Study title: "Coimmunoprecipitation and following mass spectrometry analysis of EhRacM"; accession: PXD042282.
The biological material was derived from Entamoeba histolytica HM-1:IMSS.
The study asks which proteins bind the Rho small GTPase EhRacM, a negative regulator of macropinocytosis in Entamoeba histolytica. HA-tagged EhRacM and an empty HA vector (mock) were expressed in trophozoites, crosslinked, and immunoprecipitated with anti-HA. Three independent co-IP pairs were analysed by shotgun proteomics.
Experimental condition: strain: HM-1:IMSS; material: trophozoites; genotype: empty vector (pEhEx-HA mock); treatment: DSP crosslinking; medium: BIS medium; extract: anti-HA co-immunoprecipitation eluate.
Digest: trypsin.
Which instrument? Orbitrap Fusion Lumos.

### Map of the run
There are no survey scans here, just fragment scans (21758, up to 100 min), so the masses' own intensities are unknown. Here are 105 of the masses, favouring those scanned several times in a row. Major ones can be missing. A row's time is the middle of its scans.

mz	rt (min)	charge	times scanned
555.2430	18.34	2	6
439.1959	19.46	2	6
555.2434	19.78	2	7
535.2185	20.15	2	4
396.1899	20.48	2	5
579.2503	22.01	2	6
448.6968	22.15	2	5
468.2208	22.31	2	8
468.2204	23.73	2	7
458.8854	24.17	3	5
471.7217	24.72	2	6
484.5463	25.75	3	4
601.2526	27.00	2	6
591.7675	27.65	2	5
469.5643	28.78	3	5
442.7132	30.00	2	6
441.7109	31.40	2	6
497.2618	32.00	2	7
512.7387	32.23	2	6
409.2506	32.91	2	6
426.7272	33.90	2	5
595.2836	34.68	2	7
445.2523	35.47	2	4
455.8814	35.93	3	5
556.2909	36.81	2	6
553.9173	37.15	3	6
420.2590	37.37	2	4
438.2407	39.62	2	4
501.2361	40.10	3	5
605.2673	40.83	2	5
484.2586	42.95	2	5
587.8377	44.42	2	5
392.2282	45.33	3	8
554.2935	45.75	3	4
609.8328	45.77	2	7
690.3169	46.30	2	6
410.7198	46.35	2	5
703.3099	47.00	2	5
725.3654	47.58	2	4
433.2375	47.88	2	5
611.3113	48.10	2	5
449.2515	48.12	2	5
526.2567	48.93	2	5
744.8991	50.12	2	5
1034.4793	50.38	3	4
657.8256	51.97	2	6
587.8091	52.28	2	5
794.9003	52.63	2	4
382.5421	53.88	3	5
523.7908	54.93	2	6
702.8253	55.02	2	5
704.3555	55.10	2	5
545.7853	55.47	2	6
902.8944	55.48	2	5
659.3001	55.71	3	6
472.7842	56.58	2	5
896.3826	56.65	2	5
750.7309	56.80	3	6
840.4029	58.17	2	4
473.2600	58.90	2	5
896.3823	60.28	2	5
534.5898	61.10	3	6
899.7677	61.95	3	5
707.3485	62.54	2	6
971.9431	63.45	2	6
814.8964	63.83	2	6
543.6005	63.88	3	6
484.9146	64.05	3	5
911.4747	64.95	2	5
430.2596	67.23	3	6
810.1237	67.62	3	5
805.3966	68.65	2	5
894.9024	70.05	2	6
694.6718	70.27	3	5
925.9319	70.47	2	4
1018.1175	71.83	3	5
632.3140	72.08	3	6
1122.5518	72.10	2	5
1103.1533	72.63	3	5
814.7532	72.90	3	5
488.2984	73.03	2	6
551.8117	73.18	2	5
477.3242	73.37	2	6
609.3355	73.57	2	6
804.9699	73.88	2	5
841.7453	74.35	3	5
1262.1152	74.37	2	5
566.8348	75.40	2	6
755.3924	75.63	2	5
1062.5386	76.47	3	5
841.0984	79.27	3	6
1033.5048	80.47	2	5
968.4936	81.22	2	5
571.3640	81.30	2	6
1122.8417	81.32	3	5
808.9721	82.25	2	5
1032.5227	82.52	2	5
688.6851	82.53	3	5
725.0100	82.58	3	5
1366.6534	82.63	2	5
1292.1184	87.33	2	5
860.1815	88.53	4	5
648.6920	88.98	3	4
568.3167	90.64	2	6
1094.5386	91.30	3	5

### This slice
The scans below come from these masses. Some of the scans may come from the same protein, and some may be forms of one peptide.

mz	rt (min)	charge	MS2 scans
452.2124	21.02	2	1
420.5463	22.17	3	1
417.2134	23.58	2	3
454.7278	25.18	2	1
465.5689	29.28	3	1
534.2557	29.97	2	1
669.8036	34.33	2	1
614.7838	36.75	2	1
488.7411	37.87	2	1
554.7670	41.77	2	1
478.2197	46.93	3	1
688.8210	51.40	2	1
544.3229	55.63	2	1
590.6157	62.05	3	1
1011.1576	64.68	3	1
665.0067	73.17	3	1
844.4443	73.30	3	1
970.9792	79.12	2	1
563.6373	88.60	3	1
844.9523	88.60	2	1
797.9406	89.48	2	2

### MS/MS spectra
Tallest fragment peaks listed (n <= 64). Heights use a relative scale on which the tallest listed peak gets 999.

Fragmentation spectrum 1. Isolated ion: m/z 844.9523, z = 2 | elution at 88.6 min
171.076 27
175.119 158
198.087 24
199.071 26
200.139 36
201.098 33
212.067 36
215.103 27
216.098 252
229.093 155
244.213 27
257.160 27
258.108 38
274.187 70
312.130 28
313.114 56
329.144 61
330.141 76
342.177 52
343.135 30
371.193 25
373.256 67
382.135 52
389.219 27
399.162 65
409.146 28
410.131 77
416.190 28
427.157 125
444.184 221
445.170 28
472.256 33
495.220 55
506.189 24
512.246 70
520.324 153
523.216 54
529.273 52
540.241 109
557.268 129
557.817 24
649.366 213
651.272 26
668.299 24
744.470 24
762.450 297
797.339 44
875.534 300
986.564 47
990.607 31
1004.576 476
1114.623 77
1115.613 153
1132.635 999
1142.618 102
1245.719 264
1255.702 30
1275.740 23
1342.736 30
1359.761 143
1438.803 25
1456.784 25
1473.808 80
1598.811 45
ID: TNNNIQEIIEFVVR (almost certain)
Fragment matches: 175.119 y1 | 198.087 b2-H2O | 199.071 b2-NH3 | 201.098 int NN-CO | 216.098 b2 | 229.093 int NN | 257.160 y2-NH3 | 258.108 int QE | 274.187 y2 | 312.130 b3-H2O | 313.114 b3-NH3 | 330.141 b3 | 342.177 int NNI | 343.135 int NNN | 371.193 int IQE | 373.256 y3 | 416.190 a4 | 427.157 b4-NH3 | 444.184 b4 | 520.324 y4 | 529.273 a5 | 540.241 b5-NH3 | 557.268 b5 | 557.817 y9-H2O²⁺ | 649.366 y5 | 668.299 b6-NH3 | 762.450 y6 | 797.339 b7-NH3 | 875.534 y7 | 986.564 y8-H2O | 1004.576 y8 | 1114.623 y9-H2O | 1115.613 y9-NH3 | 1132.635 y9 | 1245.719 y10 | 1342.736 y11-NH3 | 1359.761 y11 | 1456.784 y12-NH3 | 1473.808 y12

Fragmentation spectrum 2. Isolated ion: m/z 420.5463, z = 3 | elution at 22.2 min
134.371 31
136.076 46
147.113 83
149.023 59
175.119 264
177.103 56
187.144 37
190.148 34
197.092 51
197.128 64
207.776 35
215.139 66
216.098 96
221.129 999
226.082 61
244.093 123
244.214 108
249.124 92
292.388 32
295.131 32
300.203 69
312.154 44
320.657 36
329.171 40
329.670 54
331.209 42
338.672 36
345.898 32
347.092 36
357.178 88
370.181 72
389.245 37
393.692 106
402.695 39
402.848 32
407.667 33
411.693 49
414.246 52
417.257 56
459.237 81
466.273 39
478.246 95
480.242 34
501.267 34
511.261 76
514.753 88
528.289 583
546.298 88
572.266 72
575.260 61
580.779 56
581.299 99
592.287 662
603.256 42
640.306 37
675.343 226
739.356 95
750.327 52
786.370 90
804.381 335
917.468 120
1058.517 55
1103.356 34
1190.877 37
ID: VNEIEEENKR (almost certain)
Fragment matches: 175.119 y1 | 197.092 b2-NH3 | 329.171 y5-H2O²⁺ | 357.178 int NEI | 393.692 y6-H2O²⁺ | 402.695 y6²⁺ | 417.257 y3 | 459.237 y7²⁺ | 514.753 y8-H2O²⁺ | 528.289 y4-H2O | 546.298 y4 | 572.266 y9-NH3²⁺ | 580.779 y9²⁺ | 675.343 y5 | 786.370 y6-H2O | 804.381 y6 | 917.468 y7

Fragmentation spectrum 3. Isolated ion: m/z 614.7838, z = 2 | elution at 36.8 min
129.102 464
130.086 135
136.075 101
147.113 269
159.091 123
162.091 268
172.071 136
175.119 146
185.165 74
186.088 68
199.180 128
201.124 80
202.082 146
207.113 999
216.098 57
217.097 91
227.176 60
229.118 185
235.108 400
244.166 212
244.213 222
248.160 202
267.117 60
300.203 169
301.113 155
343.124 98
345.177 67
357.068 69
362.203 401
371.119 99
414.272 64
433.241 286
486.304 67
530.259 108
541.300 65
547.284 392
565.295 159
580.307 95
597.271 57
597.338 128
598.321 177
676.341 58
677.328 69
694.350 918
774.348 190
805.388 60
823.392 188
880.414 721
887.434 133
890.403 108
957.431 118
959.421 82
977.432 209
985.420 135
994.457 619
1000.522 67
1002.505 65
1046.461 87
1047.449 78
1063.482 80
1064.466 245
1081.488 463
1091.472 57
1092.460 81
ID: FSNGEFNANTK (almost certain)
Fragment matches: 129.102 y1-H2O | 130.086 y1-NH3 | 147.113 y1 | 172.071 int NG | 186.088 int NA | 202.082 int SN | 207.113 a2 | 216.098 int NT | 217.097 b2-H2O | 235.108 b2 | 248.160 y2 | 301.113 int NGE | 345.177 y3-NH3 | 362.203 y3 | 433.241 y4 | 530.259 y5-NH3 | 547.284 y5 | 676.341 y6-H2O | 677.328 y6-NH3 | 694.350 y6 | 805.388 y7-H2O | 823.392 y7 | 880.414 y8 | 977.432 y9-NH3 | 994.457 y9 | 1063.482 y10-H2O | 1064.466 y10-NH3 | 1081.488 y10

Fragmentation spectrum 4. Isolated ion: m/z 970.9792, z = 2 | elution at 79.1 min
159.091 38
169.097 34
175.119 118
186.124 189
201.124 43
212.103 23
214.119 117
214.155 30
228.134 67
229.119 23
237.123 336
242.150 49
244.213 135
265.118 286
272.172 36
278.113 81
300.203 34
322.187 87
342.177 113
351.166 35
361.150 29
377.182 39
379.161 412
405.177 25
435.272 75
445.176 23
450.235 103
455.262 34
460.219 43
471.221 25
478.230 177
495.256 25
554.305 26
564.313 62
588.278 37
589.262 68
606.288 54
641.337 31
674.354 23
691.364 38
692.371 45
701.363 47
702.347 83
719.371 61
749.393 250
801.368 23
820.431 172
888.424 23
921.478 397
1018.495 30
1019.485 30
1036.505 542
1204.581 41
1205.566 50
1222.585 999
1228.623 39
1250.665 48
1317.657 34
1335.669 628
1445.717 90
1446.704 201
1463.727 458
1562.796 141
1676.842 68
ID: TYNVQLWDTAGQEIFR (almost certain)
Fragment matches: 159.091 immonium W | 175.119 y1 | 186.124 int NV-CO | 214.119 int NV | 214.155 int QL-CO | 228.134 int VQ | 237.123 a2 | 242.150 int QL | 265.118 b2 | 278.113 int YN | 322.187 y2 | 342.177 int NVQ | 351.166 a3 | 361.150 b3-H2O | 377.182 int YNV | 379.161 b3 | 435.272 y3 | 450.235 a4 | 455.262 int NVQL | 460.219 b4-H2O | 478.230 b4 | 564.313 y4 | 588.278 b5-H2O | 589.262 b5-NH3 | 606.288 b5 | 692.371 y5 | 701.363 b6-H2O | 702.347 b6-NH3 | 719.371 b6 | 749.393 y6 | 820.431 y7 | 888.424 b7-NH3 | 921.478 y8 | 1018.495 y9-H2O | 1019.485 y9-NH3 | 1036.505 y9 | 1204.581 y10-H2O | 1205.566 y10-NH3 | 1222.585 y10 | 1317.657 y11-H2O | 1335.669 y11 | 1445.717 y12-H2O | 1446.704 y12-NH3 | 1463.727 y12 | 1562.796 y13 | 1676.842 y14

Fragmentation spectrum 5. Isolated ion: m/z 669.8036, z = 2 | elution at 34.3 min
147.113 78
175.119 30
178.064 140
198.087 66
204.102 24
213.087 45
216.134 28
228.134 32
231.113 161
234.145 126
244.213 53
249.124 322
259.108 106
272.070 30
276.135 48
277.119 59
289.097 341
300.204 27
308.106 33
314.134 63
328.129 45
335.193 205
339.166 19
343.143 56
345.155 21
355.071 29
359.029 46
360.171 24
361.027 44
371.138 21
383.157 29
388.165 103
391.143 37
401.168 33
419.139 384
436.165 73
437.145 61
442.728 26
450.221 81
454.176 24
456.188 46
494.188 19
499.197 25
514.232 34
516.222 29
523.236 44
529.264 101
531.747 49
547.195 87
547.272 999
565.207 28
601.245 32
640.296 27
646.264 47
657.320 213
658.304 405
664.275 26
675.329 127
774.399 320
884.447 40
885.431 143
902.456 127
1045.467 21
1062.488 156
ID: EFC(+57.02)QVQPDTSK (almost certain)
Fragment matches: 147.113 y1 | 213.087 int PD | 216.134 y2-H2O | 228.134 int QV | 234.145 y2 | 249.124 a2 | 259.108 b2-H2O | 277.119 b2 | 289.097 int C(+57.02)Q | 308.106 int FC(+57.02) | 314.134 int PDT | 335.193 y3 | 388.165 int C(+57.02)QV | 401.168 int PDTS | 419.139 b3-H2O | 436.165 int FC(+57.02)Q | 437.145 b3 | 442.728 y8-H2O²⁺ | 450.221 y4 | 516.222 int C(+57.02)QVQ | 523.236 y9-NH3²⁺ | 529.264 y5-H2O | 531.747 y9²⁺ | 547.195 b4-H2O | 547.272 y5 | 565.207 b4 | 646.264 b5-H2O | 657.320 y6-H2O | 658.304 y6-NH3 | 664.275 b5 | 675.329 y6 | 774.399 y7 | 884.447 y8-H2O | 885.431 y8-NH3 | 902.456 y8 | 1045.467 y9-NH3 | 1062.488 y9

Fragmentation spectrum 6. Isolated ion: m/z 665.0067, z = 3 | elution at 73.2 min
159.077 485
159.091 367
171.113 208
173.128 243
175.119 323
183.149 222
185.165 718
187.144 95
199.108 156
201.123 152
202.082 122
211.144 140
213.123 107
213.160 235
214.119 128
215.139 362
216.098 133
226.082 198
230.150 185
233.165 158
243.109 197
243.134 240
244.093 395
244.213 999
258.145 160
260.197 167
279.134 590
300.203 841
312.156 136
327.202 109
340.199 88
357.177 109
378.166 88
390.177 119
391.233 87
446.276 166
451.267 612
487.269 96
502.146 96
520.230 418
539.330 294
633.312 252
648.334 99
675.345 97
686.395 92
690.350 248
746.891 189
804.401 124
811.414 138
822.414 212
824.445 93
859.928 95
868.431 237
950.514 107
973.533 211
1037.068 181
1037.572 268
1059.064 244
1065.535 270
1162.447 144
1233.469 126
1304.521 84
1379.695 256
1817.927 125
ID: TGVNEISNIDKFNDWLK (almost certain)
Fragment matches: 159.077 b2 | 159.091 immonium W | 230.150 a3 | 258.145 b3 | 260.197 y2 | 357.177 int NEI | 446.276 y3 | 675.345 y5 | 690.350 y11²⁺ | 746.891 y12²⁺ | 804.401 y6-H2O | 811.414 y13²⁺ | 822.414 y6 | 859.928 y14-NH3²⁺ | 868.431 y14²⁺ | 950.514 y7 | 1065.535 y8 | 1379.695 y11

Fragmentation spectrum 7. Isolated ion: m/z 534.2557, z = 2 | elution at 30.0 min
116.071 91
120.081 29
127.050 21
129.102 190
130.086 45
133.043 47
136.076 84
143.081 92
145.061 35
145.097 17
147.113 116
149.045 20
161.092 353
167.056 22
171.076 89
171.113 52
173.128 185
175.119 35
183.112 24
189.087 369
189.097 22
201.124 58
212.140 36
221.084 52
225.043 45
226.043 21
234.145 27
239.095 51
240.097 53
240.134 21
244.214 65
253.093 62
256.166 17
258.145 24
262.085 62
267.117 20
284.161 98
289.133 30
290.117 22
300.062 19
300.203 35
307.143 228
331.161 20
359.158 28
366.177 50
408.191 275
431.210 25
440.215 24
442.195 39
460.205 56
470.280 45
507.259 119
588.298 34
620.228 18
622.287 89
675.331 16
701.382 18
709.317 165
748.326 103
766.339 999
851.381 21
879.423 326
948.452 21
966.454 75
ID: TSIGSDVTC(+57.02)K (almost certain)
Fragment matches: 127.050 int GS-H2O | 129.102 y1-H2O | 130.086 y1-NH3 | 133.043 immonium C(cam) | 145.061 int GS | 147.113 y1 | 161.092 a2 | 171.076 b2-H2O | 171.113 int IG | 173.128 int SI-CO | 183.112 int SI-H2O | 189.087 b2 | 201.124 int SI | 240.134 int SIG-H2O | 258.145 int SIG | 262.085 int TC(+57.02) | 284.161 b3-H2O | 289.133 y2-H2O | 290.117 y2-NH3 | 307.143 y2 | 359.158 int GSDV | 408.191 y3 | 431.210 y8-H2O²⁺ | 440.215 y8²⁺ | 507.259 y4 | 622.287 y5 | 709.317 y6 | 748.326 y7-H2O | 766.339 y7 | 879.423 y8 | 948.452 y9-H2O | 966.454 y9

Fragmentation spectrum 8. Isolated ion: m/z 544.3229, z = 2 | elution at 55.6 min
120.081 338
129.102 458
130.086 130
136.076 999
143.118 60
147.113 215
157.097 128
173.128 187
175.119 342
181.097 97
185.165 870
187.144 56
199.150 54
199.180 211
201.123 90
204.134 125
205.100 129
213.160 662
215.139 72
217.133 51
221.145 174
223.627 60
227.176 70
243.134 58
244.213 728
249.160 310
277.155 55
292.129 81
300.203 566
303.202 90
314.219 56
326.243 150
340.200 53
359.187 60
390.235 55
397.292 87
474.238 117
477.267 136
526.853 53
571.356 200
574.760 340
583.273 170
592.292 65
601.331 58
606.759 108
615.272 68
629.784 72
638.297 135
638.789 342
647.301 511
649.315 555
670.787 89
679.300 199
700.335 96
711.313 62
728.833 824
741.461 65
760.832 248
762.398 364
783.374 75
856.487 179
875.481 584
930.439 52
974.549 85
ID: IVLLGDSSVGK (highly likely)
Fragment matches: 129.102 y1-H2O | 130.086 y1-NH3 | 147.113 y1 | 185.165 a2 | 204.134 y2 | 213.160 b2 | 303.202 y3 | 326.243 b3 | 390.235 y4 | 477.267 y5 | 592.292 y6 | 649.315 y7 | 762.398 y8 | 875.481 y9 | 974.549 y10

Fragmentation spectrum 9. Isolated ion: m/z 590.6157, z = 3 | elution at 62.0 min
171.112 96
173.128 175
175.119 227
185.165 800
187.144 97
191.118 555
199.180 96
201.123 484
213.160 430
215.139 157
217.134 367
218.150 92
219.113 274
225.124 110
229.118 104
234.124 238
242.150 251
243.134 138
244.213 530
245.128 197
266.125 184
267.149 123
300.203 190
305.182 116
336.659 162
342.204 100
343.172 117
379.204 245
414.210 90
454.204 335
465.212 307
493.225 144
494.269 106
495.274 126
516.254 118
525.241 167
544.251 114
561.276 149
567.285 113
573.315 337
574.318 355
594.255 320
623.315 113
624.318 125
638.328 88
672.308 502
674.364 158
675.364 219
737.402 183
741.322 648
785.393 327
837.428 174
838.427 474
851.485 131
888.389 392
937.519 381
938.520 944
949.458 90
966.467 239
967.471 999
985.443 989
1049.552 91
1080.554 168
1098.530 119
ID: FASTHQIPFFEC(+57.02)SAK (almost certain)
Fragment matches: 191.118 a2 | 201.123 y2-NH3 | 218.150 y2 | 219.113 b2 | 305.182 y3 | 336.659 b6²⁺ | 454.204 int STHQ | 465.212 y4 | 493.225 y8²⁺ | 516.254 a5 | 544.251 b5 | 594.255 y5 | 672.308 b6 | 741.322 y6 | 785.393 b7 | 888.389 y7 | 985.443 y8 | 1098.530 y9

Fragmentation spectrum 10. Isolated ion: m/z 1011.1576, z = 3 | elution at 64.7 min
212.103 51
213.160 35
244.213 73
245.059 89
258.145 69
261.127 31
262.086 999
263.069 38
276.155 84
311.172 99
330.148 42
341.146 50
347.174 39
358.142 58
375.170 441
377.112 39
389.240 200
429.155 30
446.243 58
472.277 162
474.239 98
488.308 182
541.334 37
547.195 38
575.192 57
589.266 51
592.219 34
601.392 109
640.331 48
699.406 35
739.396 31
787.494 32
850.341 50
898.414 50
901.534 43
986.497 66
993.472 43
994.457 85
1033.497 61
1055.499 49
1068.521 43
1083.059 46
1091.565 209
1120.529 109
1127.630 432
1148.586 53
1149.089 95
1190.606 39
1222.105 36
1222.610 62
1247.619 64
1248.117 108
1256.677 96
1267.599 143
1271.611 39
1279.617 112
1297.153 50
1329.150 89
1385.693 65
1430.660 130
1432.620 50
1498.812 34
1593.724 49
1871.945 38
ID: NM(+15.99)LVDM(+15.99)NPLTNEENKEPENSVIVLEK (almost certain)
Fragment matches: 212.103 int NP | 213.160 int LV | 245.059 b2-NH3 | 258.145 y2-H2O | 261.127 int M(+15.99)L | 262.086 b2 | 263.069 int DM(+15.99) | 276.155 y2 | 311.172 b3-CH4SO | 341.146 int PEN | 347.174 a3 | 358.142 b3-NH3 | 375.170 b3 | 377.112 int DM(+15.99)N | 389.240 y3 | 446.243 a4 | 474.239 b4 | 488.308 y4 | 589.266 b5 | 601.392 y5 | 640.331 int PENSVI | 787.494 y7 | 850.341 b7 | 901.534 y8 | 986.497 y17²⁺ | 1083.059 y19-NH3²⁺ | 1091.565 y19²⁺ | 1127.630 y10 | 1148.586 y20²⁺ | 1149.089 y20²⁺ M+1 | 1222.105 y21²⁺ | 1222.610 y21²⁺ M+1 | 1247.619 y22-CH4SO²⁺ | 1248.117 y22-CH4SO²⁺ M+1 | 1256.677 y11 | 1279.617 y22²⁺ | 1297.153 y23-CH4SO²⁺ | 1329.150 y23²⁺ | 1385.693 y24²⁺ | 1498.812 y13

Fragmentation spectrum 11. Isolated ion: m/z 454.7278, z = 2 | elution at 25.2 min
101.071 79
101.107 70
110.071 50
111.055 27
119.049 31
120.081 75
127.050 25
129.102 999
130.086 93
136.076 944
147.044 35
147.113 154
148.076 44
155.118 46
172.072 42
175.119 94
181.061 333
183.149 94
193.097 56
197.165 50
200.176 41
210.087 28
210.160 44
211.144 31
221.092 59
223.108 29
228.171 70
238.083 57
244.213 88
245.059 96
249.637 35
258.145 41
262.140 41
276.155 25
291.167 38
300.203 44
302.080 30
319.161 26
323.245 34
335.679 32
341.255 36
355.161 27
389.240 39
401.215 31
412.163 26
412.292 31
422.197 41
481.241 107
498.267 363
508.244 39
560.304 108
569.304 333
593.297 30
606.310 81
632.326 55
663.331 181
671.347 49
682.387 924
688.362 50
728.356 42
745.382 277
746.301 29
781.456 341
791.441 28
ID: YGQGNLEK (almost certain)
Fragment matches: 101.071 immonium Q | 101.107 immonium K | 129.102 y1-H2O | 130.086 y1-NH3 | 136.076 immonium Y | 147.113 y1 | 193.097 a2 | 221.092 b2 | 258.145 y2-H2O | 276.155 y2 | 335.679 y6-H2O²⁺ | 389.240 y3 | 560.304 y5 | 688.362 y6 | 728.356 y7-NH3 | 745.382 y7

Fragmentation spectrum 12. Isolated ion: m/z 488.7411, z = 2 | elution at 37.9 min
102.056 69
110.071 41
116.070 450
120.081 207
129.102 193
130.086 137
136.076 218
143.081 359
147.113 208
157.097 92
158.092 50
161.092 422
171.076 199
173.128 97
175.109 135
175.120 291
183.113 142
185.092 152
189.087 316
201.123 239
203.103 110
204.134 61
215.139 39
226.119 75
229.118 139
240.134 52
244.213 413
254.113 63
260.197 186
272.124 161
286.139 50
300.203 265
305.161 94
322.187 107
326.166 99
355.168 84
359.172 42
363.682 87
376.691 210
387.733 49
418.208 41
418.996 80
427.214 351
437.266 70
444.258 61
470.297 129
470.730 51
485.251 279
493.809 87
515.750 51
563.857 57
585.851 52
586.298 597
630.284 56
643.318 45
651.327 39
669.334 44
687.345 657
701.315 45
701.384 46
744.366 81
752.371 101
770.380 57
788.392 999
ID: STTTTYFR (almost certain)
Fragment matches: 120.081 immonium F | 136.076 immonium Y | 158.092 y1-NH3 | 161.092 a2 | 171.076 b2-H2O | 175.109 int TT-CO | 175.120 y1 | 185.092 int TT-H2O | 189.087 b2 | 203.103 int TT | 272.124 b3-H2O | 305.161 y2-NH3 | 322.187 y2 | 485.251 y3 | 586.298 y4 | 669.334 y5-H2O | 687.345 y5 | 770.380 y6-H2O | 788.392 y6

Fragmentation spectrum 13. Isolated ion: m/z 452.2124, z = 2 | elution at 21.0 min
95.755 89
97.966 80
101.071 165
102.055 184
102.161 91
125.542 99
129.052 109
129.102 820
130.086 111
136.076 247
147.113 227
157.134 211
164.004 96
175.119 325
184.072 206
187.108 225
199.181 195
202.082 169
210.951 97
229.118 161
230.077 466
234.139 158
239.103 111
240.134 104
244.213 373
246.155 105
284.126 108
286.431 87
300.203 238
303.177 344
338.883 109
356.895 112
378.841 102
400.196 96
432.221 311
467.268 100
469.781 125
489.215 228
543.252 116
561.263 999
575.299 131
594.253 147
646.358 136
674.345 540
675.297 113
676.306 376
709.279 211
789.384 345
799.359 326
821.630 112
ID: NDLEEQR (almost certain)
Fragment matches: 101.071 immonium Q | 102.055 immonium E | 175.119 y1 | 202.082 a2 | 230.077 b2 | 303.177 y2 | 432.221 y3 | 543.252 y4-H2O | 561.263 y4 | 674.345 y5

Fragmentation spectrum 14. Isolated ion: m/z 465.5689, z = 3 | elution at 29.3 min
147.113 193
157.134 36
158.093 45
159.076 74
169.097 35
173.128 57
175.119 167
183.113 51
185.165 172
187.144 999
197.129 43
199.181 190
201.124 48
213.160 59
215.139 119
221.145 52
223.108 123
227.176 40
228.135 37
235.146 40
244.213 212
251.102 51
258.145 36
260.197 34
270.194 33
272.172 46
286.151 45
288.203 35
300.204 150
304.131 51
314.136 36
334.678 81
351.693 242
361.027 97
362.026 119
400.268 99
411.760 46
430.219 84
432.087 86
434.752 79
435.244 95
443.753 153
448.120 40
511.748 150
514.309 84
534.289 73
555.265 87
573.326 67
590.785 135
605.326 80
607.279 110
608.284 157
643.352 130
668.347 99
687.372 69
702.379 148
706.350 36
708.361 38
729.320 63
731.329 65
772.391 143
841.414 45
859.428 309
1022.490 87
ID: TIASYSEENPRK (almost certain)
Fragment matches: 147.113 y1 | 159.076 int AS | 187.144 a2 | 197.129 b2-H2O | 215.139 b2 | 223.108 int SY-CO | 251.102 int SY | 400.268 y3 | 430.219 y7²⁺ | 511.748 y8²⁺ | 514.309 y4 | 555.265 y9²⁺ | 590.785 y10²⁺ | 643.352 y5 | 772.391 y6 | 841.414 y7-H2O | 859.428 y7 | 1022.490 y8

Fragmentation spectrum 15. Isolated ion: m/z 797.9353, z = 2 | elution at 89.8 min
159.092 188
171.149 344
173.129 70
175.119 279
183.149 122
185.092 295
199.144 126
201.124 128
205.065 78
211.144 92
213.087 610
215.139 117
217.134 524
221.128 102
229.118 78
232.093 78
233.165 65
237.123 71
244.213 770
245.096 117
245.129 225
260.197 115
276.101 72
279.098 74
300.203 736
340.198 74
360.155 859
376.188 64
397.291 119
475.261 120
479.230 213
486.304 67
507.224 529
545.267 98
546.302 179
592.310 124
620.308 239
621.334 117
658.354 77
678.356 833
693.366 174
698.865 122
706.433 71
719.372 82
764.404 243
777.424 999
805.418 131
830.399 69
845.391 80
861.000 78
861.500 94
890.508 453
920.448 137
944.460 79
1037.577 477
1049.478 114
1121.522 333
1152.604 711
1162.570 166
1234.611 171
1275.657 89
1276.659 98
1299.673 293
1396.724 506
ID: VVPFDFIVGGEFLR (almost certain)
Fragment matches: 171.149 a2 | 175.119 y1 | 199.144 b2 | 360.155 int PFD | 376.188 int DFI | 507.224 int PFDF | 546.302 y4-H2O | 620.308 int PFDFI | 621.334 y5 | 678.356 y6 | 698.865 y12²⁺ | 719.372 int PFDFIV | 777.424 y7 | 890.508 y8 | 1037.577 y9 | 1152.604 y10 | 1299.673 y11 | 1396.724 y12

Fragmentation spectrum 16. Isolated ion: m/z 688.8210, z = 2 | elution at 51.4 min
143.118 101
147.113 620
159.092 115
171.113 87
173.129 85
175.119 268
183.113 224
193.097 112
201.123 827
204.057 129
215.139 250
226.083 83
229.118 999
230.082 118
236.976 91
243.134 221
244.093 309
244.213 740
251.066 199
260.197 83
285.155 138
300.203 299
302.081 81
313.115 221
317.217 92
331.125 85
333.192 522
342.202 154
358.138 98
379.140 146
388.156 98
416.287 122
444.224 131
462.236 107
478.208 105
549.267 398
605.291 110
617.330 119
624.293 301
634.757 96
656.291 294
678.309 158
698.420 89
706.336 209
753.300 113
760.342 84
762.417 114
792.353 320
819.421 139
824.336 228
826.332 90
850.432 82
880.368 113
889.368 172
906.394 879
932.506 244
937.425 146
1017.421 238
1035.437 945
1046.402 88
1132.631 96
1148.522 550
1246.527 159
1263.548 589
ID: IDIENNESEWK (almost certain)
Fragment matches: 147.113 y1 | 159.092 immonium W | 201.123 a2 | 215.139 int IE-CO | 226.083 int EN-H2O | 229.118 b2 | 243.134 int IE | 244.093 int EN | 313.115 int NES-H2O | 331.125 int NES | 333.192 y2 | 342.202 b3 | 358.138 int ENN | 444.224 y3-H2O | 462.236 y3 | 549.267 y4 | 678.309 y5 | 792.353 y6 | 889.368 y7-NH3 | 906.394 y7 | 1017.421 y8-H2O | 1035.437 y8 | 1148.522 y9 | 1246.527 y10-NH3 | 1263.548 y10

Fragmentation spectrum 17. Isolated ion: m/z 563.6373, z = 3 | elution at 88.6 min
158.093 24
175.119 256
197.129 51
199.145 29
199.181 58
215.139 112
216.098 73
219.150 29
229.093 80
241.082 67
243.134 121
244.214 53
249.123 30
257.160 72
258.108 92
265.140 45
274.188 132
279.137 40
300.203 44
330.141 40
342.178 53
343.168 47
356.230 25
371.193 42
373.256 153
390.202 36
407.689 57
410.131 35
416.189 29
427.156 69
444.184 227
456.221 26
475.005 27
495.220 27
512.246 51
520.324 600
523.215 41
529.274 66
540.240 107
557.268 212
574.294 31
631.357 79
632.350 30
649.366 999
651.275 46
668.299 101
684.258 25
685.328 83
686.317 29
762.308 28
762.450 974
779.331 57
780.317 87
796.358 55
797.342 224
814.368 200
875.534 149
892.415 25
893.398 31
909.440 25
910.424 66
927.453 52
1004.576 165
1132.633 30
Same neutral mass as scan 1, in a different charge state and at about the same time. Shared peaks include that scan's y2, y3, y4, y5, y6, y7, y8 and y9.
ID: TNNNIQEIIEFVVR (almost certain)
Fragment matches: 158.093 y1-NH3 | 175.119 y1 | 199.145 int VV | 215.139 int EI-CO | 216.098 b2 | 229.093 int NN | 243.134 int EI | 257.160 y2-NH3 | 258.108 int QE | 274.188 y2 | 330.141 b3 | 342.178 int NNI | 356.230 y3-NH3 | 371.193 int IQE | 373.256 y3 | 390.202 int IEF | 416.189 a4 | 427.156 b4-NH3 | 444.184 b4 | 456.221 int NNNI | 520.324 y4 | 529.274 a5 | 540.240 b5-NH3 | 557.268 b5 | 631.357 y5-H2O | 649.366 y5 | 668.299 b6-NH3 | 685.328 b6 | 762.450 y6 | 796.358 b7-H2O | 797.342 b7-NH3 | 814.368 b7 | 875.534 y7 | 909.440 b8-H2O | 910.424 b8-NH3 | 927.453 b8 | 1004.576 y8 | 1132.633 y9

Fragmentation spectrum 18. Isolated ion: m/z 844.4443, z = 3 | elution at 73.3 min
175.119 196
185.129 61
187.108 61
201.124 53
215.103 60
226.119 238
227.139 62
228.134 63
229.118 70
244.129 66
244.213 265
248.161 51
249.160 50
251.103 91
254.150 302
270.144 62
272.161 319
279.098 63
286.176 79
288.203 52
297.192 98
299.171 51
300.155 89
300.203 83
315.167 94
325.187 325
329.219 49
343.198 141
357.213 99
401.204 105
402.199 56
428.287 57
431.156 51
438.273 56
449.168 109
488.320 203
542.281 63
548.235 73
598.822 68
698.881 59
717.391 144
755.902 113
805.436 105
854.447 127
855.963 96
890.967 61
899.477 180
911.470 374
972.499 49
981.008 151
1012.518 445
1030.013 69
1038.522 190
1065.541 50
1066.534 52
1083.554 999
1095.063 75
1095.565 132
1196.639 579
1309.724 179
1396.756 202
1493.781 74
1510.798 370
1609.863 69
ID: VATALDYSTVNSLIATGHNDSIIR (almost certain)
Fragment matches: 175.119 y1 | 185.129 int AL | 201.124 int TV | 226.119 int ATA-H2O | 229.118 int LD | 244.129 int ATA | 251.103 int YS | 254.150 b3-H2O | 272.161 b3 | 279.098 int DY | 286.176 int TAL | 288.203 y2 | 300.155 int ALD | 315.167 int TVN | 325.187 b4-H2O | 343.198 b4 | 357.213 int ATAL | 401.204 int TALD | 402.199 int STVN | 438.273 b5-H2O | 488.320 y4 | 542.281 y10²⁺ | 598.822 y11²⁺ | 698.881 y13²⁺ | 717.391 y6 | 755.902 y14²⁺ | 805.436 y15²⁺ | 854.447 y7 | 855.963 y16²⁺ | 890.967 y17-NH3²⁺ | 899.477 y17²⁺ | 911.470 y8 | 972.499 y18-NH3²⁺ | 981.008 y18²⁺ | 1012.518 y9 | 1030.013 y19-NH3²⁺ | 1038.522 y19²⁺ | 1065.541 y10-H2O | 1066.534 y10-NH3 | 1083.554 y10 | 1095.063 y20²⁺ | 1095.565 y20²⁺ M+1 | 1196.639 y11 | 1309.724 y12 | 1396.756 y13 | 1493.781 y14-NH3 | 1510.798 y14 | 1609.863 y15

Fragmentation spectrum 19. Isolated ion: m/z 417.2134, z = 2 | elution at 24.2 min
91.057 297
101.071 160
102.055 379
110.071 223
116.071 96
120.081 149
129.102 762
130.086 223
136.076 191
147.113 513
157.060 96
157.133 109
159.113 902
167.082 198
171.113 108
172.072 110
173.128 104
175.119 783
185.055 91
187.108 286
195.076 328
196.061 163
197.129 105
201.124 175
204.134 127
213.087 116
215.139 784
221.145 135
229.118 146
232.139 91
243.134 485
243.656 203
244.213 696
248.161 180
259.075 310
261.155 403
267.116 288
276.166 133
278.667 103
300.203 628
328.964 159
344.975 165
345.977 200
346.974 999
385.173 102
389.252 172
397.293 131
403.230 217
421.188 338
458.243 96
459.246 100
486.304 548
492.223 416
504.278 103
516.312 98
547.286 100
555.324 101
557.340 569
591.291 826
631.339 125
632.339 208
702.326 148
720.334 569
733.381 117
ID: IEVAC(+57.02)GGK (almost certain)
Fragment matches: 102.055 immonium E | 129.102 y1-H2O | 130.086 y1-NH3 | 147.113 y1 | 187.108 y2-NH3 | 204.134 y2 | 215.139 a2 | 243.134 b2 | 261.155 y3 | 421.188 y4 | 492.223 y5 | 591.291 y6 | 702.326 y7-H2O | 720.334 y7

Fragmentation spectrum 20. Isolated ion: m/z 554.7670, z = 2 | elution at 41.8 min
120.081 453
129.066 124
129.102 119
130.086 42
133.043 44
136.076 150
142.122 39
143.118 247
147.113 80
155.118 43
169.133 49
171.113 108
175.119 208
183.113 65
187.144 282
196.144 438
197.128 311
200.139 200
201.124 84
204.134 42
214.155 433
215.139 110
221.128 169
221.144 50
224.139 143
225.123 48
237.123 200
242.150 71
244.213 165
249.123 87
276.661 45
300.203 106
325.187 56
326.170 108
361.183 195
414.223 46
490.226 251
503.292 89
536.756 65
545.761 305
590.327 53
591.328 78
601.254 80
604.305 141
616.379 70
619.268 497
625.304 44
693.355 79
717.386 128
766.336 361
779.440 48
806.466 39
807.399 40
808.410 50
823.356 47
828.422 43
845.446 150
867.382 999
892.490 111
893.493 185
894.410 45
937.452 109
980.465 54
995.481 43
ID: QITFEEGER (almost certain)
Fragment matches: 120.081 immonium F | 175.119 y1 | 187.144 int IT-CO | 197.128 int IT-H2O | 214.155 a2 | 215.139 int IT | 221.128 int TF-CO | 224.139 b2-H2O | 225.123 b2-NH3 | 242.150 b2 | 249.123 int TF | 325.187 b3-H2O | 326.170 b3-NH3 | 361.183 y3 | 490.226 y4 | 545.761 p-H2O²⁺ | 601.254 y5-H2O | 619.268 y5 | 766.336 y6 | 867.382 y7 | 980.465 y8

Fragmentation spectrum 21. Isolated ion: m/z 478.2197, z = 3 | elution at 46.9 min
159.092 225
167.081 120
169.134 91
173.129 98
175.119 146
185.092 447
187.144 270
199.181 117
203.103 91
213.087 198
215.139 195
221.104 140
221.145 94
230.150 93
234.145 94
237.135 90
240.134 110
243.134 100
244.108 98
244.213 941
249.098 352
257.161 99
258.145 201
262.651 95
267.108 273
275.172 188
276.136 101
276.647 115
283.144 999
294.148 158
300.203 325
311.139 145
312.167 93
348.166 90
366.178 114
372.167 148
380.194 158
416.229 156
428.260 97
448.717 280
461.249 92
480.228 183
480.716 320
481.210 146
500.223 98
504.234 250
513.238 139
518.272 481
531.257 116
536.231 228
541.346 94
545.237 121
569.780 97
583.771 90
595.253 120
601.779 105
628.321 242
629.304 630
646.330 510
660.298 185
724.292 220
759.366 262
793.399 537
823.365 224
ID: ETLEHVEDWM(+15.99)K (almost certain)
Fragment matches: 159.092 immonium W | 203.103 a2 | 213.087 b2-H2O | 230.150 y2-CH4SO | 276.136 y2-H2O | 294.148 y2 | 416.229 y3-CH4SO | 448.717 y7-CH4SO²⁺ | 480.228 y3 | 480.716 y7²⁺ | 513.238 y8-CH4SO²⁺ | 531.257 y4-CH4SO | 536.231 y8-H2O²⁺ | 545.237 y8²⁺ | 569.780 y9-CH4SO²⁺ | 595.253 y4 | 601.779 y9²⁺ | 660.298 y5-CH4SO | 724.292 y5 | 759.366 y6-CH4SO | 823.365 y6
Another precursor seems to contribute: YFQGWQK (2+, m/z 478.74): 275.172 y2 | 311.139 b2 | 461.249 y3 | 518.272 y4 | 646.330 y5 | 793.399 y6

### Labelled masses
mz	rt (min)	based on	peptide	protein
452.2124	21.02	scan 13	NDLEEQR	Rab family GTPase (A0A8U0WPH8)
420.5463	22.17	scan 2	VNEIEEENKR	Uncharacterized protein (C4LSX9)
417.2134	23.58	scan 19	IEVAC(+57.02)GGK	Ribosome biogenesis protein WDR12 homolog (C4LYY7)
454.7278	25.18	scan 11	YGQGNLEK	Uncharacterized protein (C4LSX9)
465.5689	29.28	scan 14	TIASYSEENPRK	Uncharacterized protein (C4LSX9)
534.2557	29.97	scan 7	TSIGSDVTC(+57.02)K	Rab family GTPase (A0A8U0WPH8)
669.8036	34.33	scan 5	EFC(+57.02)QVQPDTSK	Rab family GTPase (A0A8U0WPH8)
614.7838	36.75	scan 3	FSNGEFNANTK	Rab family GTPase (A0A8U0WPH8)
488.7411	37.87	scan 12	STTTTYFR	Rab family GTPase (A0A8U0WPH8)
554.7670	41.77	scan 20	QITFEEGER	Rab family GTPase (A0A8U0WPH8)
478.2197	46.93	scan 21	ETLEHVEDWM(+15.99)K	Rab family GTPase (A0A8U0WPH8)
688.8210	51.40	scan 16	IDIENNESEWK	Uncharacterized protein (C4LSX9)
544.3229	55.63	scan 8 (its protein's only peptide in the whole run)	IVLLGDSSVGK	Rab family GTPase (A0A8U0WPF5) (rests on one peptide)
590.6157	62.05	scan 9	FASTHQIPFFEC(+57.02)SAK	Rab family GTPase (A0A8U0WPH8)
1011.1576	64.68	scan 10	NM(+15.99)LVDM(+15.99)NPLTNEENKEPENSVIVLEK	Rab family GTPase (A0A8U0WPH8)
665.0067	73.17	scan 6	TGVNEISNIDKFNDWLK	Uncharacterized protein (C4LSX9)
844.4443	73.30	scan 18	VATALDYSTVNSLIATGHNDSIIR	Ribosome biogenesis protein WDR12 homolog (C4LYY7)
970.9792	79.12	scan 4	TYNVQLWDTAGQEIFR	Rab family GTPase (A0A8U0WPH8)
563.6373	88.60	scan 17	TNNNIQEIIEFVVR	Rab family GTPase (A0A8U0WPH8)
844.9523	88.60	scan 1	TNNNIQEIIEFVVR	Rab family GTPase (A0A8U0WPH8)
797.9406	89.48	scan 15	VVPFDFIVGGEFLR	Ribosome biogenesis protein WDR12 homolog (C4LYY7)

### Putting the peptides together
- Scans 1, 3, 4, 5, 7, 9, 10, 12, 13, 17, 20 and 21: 11 peptides of Rab family GTPase (EHI_024680, A0A8U0WPH8). These scans cover residues 25-45, 53-76, 91-112, 122-166 and 172-197 of its 212 residues.
- Scans 2, 6, 11, 14 and 16: 5 peptides of Uncharacterized protein (EHI_148090, C4LSX9). These scans cover residues 150-161, 258-268, 316-333 and 361-377 of its 440 residues.
- Scans 15, 18 and 19: 3 peptides of Ribosome biogenesis protein WDR12 homolog (EHI_118030, C4LYY7). These scans cover residues 48-61, 158-165 and 290-313 of its 406 residues.